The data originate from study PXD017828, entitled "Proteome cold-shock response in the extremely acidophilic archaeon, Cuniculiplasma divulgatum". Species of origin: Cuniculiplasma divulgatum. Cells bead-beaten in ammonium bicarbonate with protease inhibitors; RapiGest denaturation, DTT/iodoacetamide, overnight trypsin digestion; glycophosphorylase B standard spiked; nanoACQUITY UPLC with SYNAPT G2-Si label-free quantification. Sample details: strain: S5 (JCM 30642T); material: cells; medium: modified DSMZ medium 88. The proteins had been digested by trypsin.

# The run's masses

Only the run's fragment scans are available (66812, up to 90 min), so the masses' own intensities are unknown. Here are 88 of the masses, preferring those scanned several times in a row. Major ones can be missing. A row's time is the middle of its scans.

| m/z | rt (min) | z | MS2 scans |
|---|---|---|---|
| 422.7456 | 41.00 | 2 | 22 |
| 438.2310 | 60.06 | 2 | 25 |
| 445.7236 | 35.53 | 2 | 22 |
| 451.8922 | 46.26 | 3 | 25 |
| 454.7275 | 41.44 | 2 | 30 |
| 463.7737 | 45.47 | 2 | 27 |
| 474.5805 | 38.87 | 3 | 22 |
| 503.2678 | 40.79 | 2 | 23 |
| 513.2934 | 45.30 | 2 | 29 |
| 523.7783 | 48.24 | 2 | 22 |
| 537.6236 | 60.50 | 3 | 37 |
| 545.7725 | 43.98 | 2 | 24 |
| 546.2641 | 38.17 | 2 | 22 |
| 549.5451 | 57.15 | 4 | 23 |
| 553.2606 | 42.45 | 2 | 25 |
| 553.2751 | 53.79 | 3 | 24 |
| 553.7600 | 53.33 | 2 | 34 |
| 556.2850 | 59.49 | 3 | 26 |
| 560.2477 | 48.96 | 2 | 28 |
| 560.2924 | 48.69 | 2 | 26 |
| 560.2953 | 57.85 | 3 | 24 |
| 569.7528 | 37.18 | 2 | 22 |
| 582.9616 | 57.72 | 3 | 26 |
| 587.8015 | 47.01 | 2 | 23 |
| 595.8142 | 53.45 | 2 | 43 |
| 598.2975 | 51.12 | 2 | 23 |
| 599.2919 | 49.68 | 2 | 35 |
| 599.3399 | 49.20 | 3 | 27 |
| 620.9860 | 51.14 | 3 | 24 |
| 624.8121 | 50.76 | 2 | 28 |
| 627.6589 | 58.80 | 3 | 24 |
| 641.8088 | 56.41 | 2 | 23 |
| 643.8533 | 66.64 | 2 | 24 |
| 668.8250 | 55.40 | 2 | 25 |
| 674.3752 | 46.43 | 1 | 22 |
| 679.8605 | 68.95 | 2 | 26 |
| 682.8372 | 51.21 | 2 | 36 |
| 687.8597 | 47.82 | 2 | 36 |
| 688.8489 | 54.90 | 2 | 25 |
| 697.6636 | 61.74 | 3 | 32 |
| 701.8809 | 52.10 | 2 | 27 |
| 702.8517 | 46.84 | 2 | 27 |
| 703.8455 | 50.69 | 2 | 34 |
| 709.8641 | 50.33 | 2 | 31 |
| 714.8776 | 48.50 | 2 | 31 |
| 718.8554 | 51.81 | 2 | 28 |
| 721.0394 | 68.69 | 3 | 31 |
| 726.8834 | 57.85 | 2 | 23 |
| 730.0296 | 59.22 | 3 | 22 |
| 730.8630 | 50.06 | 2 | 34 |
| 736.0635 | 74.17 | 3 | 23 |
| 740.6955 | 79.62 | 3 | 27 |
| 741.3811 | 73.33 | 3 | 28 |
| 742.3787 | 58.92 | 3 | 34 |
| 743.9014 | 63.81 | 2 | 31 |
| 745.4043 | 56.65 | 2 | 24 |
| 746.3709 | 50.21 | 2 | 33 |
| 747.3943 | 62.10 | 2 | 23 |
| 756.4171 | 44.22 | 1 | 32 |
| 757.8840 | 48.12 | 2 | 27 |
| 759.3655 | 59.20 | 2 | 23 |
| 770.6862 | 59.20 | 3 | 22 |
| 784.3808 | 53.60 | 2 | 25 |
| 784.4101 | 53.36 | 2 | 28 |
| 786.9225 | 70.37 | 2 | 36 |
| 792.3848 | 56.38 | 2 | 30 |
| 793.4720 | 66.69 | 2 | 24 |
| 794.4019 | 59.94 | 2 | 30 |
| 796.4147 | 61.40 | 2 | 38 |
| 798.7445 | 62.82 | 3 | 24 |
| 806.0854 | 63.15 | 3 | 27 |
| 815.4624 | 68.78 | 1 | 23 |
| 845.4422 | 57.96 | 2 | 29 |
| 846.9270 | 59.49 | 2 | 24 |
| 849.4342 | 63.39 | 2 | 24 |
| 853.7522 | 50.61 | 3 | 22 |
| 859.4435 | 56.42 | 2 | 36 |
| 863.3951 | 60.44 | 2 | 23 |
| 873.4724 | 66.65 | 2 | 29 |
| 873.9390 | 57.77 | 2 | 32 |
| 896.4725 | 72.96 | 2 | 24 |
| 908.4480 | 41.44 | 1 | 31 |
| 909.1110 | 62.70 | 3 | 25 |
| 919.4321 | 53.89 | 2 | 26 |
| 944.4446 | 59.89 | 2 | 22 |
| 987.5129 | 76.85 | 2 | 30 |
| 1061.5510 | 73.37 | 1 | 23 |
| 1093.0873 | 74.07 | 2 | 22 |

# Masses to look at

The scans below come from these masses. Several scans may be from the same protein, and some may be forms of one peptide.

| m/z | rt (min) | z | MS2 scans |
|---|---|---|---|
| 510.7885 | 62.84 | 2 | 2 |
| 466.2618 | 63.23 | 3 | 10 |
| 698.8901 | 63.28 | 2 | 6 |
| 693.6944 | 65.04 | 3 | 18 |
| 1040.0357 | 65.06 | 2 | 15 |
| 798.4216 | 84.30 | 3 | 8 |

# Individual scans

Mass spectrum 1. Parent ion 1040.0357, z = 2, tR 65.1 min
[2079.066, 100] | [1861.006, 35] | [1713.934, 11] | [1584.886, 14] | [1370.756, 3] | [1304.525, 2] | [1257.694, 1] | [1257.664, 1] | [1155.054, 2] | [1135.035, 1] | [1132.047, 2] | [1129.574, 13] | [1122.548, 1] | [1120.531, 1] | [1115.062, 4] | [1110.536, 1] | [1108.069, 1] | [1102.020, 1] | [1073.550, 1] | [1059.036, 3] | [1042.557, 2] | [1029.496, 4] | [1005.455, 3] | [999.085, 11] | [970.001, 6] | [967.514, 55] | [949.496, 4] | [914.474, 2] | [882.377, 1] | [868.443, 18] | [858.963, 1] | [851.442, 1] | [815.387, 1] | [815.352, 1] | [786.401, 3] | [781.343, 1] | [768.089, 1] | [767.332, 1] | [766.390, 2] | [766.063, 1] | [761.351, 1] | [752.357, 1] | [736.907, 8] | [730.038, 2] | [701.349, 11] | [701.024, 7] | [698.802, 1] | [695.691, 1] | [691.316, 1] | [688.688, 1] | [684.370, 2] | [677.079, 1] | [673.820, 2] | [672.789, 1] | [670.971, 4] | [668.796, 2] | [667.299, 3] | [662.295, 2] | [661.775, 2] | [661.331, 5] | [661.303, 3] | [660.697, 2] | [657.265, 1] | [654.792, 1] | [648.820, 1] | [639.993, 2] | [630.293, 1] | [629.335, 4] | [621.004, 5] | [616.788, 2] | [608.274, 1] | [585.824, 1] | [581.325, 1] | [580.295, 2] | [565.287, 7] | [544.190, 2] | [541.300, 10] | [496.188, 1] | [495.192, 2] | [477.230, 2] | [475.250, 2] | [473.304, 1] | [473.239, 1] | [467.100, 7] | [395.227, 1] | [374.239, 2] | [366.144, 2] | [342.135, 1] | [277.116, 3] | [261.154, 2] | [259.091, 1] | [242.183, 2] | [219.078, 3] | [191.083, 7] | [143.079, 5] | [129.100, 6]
What each peak is:
261.154 y2 +NK
374.239 y3 +L
473.304 y4 +V
1129.574 y10
565.287 y10++
1257.664 y11 +K
629.335 y11++
1370.756 y12 +I
1584.886 y14 +LT
1713.934 y15 +E
1861.006 y16 +F
219.078 b2 +SM
366.144 b3 +F
495.192 b4 +E
608.274 b5 +L
691.316 b6-H2O
580.295 b10-NH3++
191.083 a2
2079.066 precursor
544.190 internal PEDSD
Top hit: SMFELTIKPEDSDIVLNK
Est. probability: 0.99

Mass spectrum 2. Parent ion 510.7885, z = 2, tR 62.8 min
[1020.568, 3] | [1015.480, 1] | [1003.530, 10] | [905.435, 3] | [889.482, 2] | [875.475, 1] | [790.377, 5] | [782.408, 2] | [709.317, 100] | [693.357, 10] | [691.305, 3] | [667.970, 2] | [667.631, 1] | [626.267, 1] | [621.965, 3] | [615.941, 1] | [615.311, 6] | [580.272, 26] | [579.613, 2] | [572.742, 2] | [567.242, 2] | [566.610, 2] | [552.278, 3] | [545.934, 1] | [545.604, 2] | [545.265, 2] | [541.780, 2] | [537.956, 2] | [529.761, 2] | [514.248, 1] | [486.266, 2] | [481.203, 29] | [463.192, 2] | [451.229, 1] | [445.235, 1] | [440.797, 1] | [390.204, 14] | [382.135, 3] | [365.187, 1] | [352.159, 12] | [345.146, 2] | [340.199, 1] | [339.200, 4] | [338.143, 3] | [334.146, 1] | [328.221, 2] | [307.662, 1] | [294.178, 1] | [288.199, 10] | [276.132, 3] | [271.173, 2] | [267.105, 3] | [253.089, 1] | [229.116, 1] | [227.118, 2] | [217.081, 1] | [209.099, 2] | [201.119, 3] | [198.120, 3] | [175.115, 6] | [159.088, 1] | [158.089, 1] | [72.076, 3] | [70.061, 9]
What each peak is:
328.221 y3 +PVI
338.143 b3 +AHE
451.229 b4 +L
580.272 b5 +E
693.357 b6 +I
889.482 b8 +PV
445.235 b8++
552.278 a5
1020.568 precursor
Top hit: AHELEIPVI
Est. probability: 0.55
Alternative assignments: none of these - 0.45

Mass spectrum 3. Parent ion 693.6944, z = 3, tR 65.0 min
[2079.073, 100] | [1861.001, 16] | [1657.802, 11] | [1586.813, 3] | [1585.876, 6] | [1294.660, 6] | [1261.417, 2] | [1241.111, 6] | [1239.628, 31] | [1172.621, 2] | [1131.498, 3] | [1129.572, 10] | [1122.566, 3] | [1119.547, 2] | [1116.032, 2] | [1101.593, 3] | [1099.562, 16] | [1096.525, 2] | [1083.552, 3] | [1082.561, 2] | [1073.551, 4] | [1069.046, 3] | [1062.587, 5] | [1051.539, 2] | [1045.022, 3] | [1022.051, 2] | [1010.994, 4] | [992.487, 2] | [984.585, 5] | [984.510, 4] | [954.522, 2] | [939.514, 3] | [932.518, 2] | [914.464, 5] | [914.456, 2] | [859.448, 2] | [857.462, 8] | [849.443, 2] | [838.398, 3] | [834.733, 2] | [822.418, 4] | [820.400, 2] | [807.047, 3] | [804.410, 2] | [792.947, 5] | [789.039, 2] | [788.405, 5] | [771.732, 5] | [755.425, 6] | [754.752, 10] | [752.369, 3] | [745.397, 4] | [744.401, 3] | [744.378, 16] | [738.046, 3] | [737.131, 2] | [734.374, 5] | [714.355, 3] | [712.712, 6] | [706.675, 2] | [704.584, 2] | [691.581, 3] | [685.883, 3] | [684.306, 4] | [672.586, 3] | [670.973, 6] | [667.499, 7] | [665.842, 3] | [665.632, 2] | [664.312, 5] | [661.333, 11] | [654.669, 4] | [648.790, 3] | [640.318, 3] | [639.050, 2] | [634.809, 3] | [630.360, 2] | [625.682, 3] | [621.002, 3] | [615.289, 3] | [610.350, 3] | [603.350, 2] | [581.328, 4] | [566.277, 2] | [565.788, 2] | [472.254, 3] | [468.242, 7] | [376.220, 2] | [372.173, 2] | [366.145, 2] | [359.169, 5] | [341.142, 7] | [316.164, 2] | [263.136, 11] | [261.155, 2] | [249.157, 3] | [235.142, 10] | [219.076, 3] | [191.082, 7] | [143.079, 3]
Same neutral mass as scan 1, at another charge and at about the same time. Shared peaks include that scan's b2, b3, y2, y10 and y16.
What each peak is:
261.155 y2 +NK
1129.572 y10
685.883 y12++ +IK
792.947 y14++ +LT
857.462 y15++ +E
1861.001 y16 +F
621.002 y16+++
219.076 b2 +SM
366.145 b3 +F
822.418 b7
804.410 b7-H2O
191.082 a2
2079.073 precursor
Top hit: SMFELTIKPEDSDIVLNK
Est. probability: 0.90

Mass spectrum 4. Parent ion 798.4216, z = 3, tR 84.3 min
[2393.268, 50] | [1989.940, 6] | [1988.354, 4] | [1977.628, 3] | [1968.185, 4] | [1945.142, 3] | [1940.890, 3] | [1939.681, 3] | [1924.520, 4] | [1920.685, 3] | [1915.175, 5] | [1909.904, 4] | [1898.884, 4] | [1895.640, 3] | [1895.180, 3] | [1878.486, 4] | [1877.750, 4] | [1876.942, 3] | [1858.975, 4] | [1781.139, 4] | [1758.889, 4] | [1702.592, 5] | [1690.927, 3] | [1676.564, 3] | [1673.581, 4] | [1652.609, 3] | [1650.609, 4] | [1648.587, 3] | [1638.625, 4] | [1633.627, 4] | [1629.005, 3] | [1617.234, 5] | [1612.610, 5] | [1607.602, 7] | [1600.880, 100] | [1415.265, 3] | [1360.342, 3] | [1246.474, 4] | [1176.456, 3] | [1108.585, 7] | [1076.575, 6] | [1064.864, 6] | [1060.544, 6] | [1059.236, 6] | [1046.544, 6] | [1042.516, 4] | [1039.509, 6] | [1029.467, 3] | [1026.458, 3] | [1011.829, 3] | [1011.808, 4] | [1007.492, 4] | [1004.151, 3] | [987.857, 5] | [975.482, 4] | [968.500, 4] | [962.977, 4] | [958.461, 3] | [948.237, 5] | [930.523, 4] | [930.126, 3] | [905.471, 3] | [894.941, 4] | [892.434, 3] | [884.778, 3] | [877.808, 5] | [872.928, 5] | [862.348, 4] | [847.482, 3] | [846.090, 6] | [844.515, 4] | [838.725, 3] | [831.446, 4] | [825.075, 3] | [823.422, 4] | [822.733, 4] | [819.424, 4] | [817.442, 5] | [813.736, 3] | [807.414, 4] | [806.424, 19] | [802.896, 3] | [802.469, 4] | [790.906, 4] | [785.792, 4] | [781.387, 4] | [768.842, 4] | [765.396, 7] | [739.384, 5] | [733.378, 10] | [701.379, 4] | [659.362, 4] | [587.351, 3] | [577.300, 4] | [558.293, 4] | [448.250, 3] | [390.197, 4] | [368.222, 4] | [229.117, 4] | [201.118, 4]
What each peak is:
577.300 y5
659.362 y13++
1076.575 b10
701.379 y14-NH3++
2393.268 precursor
Top hit: NAGIETLIYTGIATEIGVESSVR
Est. probability: 0.60
Alternative assignments: none of these - 0.40

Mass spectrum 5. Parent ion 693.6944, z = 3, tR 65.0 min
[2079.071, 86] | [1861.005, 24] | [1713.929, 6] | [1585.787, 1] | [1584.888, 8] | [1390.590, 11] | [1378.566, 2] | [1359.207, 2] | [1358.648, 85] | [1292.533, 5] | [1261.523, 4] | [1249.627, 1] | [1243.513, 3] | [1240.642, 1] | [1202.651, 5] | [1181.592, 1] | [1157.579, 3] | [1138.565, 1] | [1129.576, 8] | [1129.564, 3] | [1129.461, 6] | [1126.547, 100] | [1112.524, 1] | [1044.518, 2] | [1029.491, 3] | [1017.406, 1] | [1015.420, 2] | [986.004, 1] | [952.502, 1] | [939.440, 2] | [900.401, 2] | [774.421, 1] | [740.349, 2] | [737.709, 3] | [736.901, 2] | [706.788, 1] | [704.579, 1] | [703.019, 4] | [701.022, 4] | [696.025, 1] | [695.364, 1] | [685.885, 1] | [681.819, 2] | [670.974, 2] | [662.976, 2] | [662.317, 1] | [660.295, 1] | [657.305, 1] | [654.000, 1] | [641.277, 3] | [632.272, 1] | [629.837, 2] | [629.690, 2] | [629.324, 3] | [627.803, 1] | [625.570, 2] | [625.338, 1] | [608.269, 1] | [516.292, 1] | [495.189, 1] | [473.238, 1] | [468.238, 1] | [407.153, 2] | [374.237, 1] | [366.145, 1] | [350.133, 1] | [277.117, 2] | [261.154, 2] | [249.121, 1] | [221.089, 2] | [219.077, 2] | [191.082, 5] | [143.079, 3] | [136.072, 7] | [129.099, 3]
The same precursor as scan 3 and at about the same time. Shared peaks include that scan's b2, b3, y2, y10, y12++ and y16.
What each peak is:
261.154 y2 +NK
374.237 y3 +L
1129.576 y10
685.885 y12++ +IK
1584.888 y14 +LT
1713.929 y15 +E
1861.005 y16 +F
219.077 b2 +SM
366.145 b3 +F
495.189 b4 +E
608.269 b5 +L
1240.642 y11-NH3
191.082 a2
2079.071 precursor
Top hit: SMFELTIKPEDSDIVLNK
Est. probability: 0.90

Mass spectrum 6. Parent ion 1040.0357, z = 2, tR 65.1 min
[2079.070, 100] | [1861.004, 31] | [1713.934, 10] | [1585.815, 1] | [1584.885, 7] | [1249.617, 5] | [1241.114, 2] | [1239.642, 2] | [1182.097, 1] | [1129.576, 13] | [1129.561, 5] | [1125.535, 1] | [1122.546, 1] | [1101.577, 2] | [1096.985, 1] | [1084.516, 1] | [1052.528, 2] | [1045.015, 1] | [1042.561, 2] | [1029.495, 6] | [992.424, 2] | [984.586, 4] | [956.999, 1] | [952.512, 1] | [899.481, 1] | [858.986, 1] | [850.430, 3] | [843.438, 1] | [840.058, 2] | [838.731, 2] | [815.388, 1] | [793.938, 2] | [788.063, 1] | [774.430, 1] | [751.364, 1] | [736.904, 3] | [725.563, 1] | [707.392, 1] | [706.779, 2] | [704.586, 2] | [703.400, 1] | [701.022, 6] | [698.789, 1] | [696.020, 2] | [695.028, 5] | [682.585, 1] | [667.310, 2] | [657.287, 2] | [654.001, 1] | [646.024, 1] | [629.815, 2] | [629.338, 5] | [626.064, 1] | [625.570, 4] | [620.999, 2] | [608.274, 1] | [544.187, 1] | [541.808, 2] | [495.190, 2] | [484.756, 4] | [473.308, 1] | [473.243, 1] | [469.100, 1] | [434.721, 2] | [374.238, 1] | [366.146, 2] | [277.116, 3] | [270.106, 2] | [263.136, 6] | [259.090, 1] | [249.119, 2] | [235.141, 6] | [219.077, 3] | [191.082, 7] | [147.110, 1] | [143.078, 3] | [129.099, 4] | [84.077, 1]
The same precursor as scan 1 and at about the same time. Recurring here: that scan's b5, y3, y4, y10, y11++, y14, y15 and y16.
What each peak is:
147.110 y1 +K
374.238 y3 +LN
473.308 y4 +V
1129.576 y10
629.338 y11++ +K
1584.885 y14 +LTI
1713.934 y15 +E
1861.004 y16 +F
219.077 b2 +SM
366.146 b3 +F
495.190 b4 +E
608.274 b5 +L
1239.642 y11-H2O
191.082 a2
2079.070 precursor
544.187 internal PEDSD
Top hit: SMFELTIKPEDSDIVLNK
Est. probability: 0.99

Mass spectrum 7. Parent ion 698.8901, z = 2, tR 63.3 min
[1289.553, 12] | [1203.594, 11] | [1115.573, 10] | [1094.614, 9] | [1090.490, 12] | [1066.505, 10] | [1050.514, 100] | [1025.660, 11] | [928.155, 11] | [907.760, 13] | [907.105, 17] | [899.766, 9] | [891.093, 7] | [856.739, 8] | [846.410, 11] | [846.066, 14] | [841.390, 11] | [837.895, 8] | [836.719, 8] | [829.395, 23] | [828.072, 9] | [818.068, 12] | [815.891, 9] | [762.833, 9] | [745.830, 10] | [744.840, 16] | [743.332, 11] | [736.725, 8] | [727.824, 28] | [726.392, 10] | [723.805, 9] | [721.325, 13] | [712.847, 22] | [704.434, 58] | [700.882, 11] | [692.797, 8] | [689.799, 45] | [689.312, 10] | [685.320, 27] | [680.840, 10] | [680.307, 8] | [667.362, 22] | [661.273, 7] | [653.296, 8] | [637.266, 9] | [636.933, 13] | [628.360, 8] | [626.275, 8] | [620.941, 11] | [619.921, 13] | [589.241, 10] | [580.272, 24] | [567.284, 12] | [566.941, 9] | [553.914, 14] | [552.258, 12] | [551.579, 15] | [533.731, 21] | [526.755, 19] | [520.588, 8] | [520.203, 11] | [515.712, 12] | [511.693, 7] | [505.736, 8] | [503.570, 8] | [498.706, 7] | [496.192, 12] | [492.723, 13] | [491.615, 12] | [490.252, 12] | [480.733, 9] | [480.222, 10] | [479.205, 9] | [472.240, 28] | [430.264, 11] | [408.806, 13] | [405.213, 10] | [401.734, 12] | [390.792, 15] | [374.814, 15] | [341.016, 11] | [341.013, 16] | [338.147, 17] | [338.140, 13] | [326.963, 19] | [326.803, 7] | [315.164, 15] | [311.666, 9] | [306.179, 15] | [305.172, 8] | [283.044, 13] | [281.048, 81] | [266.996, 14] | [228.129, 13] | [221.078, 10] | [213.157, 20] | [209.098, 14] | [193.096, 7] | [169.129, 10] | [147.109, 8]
What each peak is:
704.434 y6
338.147 b3 +AHE
580.272 b5 +LE
Top hit: AHELEIPVIFTK
Est. probability: 0.85
Alternative assignments: none of these - 0.15

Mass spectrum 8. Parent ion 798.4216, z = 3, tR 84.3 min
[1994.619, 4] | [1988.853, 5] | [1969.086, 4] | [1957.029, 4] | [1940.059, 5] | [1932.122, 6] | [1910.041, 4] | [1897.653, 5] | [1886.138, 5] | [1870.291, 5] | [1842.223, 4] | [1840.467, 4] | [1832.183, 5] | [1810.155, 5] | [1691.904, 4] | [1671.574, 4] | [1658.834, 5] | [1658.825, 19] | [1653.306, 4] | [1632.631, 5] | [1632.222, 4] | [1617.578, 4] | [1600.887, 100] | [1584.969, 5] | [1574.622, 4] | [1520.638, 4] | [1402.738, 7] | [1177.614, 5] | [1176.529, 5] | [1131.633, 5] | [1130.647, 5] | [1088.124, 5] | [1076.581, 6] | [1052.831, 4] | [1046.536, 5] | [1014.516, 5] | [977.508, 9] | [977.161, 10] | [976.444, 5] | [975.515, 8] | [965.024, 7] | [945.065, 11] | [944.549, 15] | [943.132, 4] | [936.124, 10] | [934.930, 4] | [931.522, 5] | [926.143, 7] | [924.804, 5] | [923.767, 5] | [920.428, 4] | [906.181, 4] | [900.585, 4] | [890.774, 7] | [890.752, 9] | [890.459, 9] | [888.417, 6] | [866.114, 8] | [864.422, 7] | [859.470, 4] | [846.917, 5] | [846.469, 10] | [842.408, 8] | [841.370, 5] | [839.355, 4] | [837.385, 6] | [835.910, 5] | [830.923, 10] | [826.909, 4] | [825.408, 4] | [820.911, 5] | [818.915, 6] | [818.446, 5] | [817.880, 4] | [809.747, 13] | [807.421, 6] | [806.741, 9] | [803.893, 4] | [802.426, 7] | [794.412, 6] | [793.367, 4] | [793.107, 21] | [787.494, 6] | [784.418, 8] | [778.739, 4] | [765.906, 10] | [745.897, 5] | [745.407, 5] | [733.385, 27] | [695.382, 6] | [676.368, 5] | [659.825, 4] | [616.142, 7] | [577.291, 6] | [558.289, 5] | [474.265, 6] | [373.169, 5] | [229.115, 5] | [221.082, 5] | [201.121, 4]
What each peak is:
577.291 y5
676.368 y6 +V
733.385 y7 +G
846.469 y8 +I
975.515 b9
1076.581 b10 +T
Top hit: NAGIETLIYTGIATEIGVESSVR
Est. probability: 0.90

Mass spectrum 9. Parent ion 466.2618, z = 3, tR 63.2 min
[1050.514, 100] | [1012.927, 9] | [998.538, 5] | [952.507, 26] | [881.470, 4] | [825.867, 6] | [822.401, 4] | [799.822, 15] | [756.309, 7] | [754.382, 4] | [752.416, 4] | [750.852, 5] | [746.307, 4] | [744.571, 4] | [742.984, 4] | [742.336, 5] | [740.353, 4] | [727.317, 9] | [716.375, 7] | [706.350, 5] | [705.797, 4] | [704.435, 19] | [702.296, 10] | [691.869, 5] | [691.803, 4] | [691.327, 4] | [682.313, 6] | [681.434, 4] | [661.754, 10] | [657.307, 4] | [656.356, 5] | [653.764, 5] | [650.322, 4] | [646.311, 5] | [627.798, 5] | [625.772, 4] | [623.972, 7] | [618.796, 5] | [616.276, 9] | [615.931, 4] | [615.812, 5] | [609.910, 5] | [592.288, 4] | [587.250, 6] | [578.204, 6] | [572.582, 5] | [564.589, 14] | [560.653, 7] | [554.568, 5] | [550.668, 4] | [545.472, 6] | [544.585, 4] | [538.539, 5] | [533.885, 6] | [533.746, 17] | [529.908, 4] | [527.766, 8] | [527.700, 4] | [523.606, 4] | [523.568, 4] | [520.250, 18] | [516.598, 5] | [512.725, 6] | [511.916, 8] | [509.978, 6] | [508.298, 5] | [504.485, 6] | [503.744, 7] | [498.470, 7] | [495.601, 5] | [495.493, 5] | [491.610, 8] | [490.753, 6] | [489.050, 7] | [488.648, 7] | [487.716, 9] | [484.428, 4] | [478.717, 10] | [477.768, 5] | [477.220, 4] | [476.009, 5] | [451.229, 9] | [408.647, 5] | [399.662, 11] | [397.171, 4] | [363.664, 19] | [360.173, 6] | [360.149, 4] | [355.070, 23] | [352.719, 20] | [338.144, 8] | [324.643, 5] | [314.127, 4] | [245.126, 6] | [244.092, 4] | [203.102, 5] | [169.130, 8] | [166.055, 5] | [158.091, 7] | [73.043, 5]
What each peak is:
704.435 y6
352.719 y6++
338.144 b3 +AHE
451.229 b4 +L
Top hit: AHELEIPVIFTK
Est. probability: 0.60
Alternative assignments: none of these - 0.40

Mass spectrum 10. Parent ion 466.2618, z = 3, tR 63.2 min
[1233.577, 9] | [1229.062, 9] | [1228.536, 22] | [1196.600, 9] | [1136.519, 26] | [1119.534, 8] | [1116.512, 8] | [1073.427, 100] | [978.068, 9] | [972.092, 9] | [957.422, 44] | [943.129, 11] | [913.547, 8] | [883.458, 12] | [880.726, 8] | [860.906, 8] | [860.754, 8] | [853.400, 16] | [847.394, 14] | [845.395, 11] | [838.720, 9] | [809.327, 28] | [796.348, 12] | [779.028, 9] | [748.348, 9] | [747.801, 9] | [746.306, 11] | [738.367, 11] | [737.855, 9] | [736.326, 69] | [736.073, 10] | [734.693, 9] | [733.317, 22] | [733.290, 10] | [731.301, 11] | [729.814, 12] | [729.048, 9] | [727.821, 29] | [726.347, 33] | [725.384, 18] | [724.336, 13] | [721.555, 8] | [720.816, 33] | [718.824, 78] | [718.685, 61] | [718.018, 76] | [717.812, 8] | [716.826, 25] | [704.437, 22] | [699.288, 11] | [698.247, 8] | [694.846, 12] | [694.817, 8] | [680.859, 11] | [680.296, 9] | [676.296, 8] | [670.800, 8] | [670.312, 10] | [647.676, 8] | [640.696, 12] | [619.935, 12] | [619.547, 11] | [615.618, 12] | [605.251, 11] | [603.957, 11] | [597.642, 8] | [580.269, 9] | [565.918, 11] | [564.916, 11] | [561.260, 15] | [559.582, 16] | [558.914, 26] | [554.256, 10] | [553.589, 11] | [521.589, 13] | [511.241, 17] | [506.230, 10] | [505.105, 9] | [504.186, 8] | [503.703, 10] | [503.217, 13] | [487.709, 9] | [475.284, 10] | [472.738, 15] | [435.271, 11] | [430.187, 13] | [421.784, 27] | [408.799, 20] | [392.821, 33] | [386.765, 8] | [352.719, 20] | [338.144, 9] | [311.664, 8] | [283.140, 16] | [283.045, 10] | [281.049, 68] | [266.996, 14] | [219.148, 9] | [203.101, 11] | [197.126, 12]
Same neutral mass as scan 7, at another charge and at about the same time. Shared peaks include that scan's b3, b5 and y6.
What each peak is:
704.437 y6
352.719 y6++
338.144 b3 +AHE
580.269 b5 +LE
Top hit: AHELEIPVIFTK
Est. probability: 0.85
Alternative assignments: none of these - 0.15

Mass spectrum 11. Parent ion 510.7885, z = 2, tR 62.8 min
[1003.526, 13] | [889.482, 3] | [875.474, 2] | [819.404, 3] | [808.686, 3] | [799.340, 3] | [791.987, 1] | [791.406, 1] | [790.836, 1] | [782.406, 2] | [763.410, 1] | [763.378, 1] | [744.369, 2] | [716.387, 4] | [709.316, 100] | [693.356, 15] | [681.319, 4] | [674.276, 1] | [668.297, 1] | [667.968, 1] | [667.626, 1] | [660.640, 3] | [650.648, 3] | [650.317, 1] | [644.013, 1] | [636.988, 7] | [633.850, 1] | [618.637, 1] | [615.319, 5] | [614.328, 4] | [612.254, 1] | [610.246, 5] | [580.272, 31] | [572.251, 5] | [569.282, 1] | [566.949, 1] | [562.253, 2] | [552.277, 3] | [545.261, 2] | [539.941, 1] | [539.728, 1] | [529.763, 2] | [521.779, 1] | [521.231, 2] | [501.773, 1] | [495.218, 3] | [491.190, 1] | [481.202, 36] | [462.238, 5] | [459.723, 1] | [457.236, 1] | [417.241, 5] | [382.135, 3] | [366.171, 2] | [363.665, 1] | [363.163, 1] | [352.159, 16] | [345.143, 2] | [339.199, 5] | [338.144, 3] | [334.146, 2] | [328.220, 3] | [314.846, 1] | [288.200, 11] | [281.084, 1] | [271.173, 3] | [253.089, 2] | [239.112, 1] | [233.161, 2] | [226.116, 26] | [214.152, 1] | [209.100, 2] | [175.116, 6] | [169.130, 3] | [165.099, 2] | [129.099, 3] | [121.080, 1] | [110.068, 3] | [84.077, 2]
What each peak is:
328.220 y3 +PVI
209.100 b2 +AH
338.144 b3 +E
226.116 b4++ +L
580.272 b5 +E
693.356 b6 +I
889.482 b8 +PV
562.253 b5-H2O
552.277 a5
Top hit: AHELEIPVI
Est. probability: 0.95

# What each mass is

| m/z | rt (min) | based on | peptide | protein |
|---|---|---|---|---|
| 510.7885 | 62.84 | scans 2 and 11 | AHELEIPVI | Isochorismatase family protein (A0A1N5SFZ5) |
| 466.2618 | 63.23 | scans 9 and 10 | AHELEIPVIFTK | Isochorismatase family protein (A0A1N5SFZ5) |
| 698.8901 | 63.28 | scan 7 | AHELEIPVIFTK | Isochorismatase family protein (A0A1N5SFZ5) |
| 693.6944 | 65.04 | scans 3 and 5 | SMFELTIKPEDSDIVLNK | Isochorismatase family protein (A0A1N5SFZ5) |
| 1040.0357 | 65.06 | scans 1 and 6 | SMFELTIKPEDSDIVLNK | Isochorismatase family protein (A0A1N5SFZ5) |
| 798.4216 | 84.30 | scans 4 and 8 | NAGIETLIYTGIATEIGVESSVR | Isochorismatase family protein (A0A1N5SFZ5) |

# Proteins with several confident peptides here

- Scans 1, 3, 5, 6, 7, 8, 10 and 11: 4 peptides of Isochorismatase family protein (CPM_0177, A0A1N5SFZ5). These scans cover residues 51-62, 88-105 and 122-144 of its 192 residues. Scans 2, 4 and 9 may belong here too.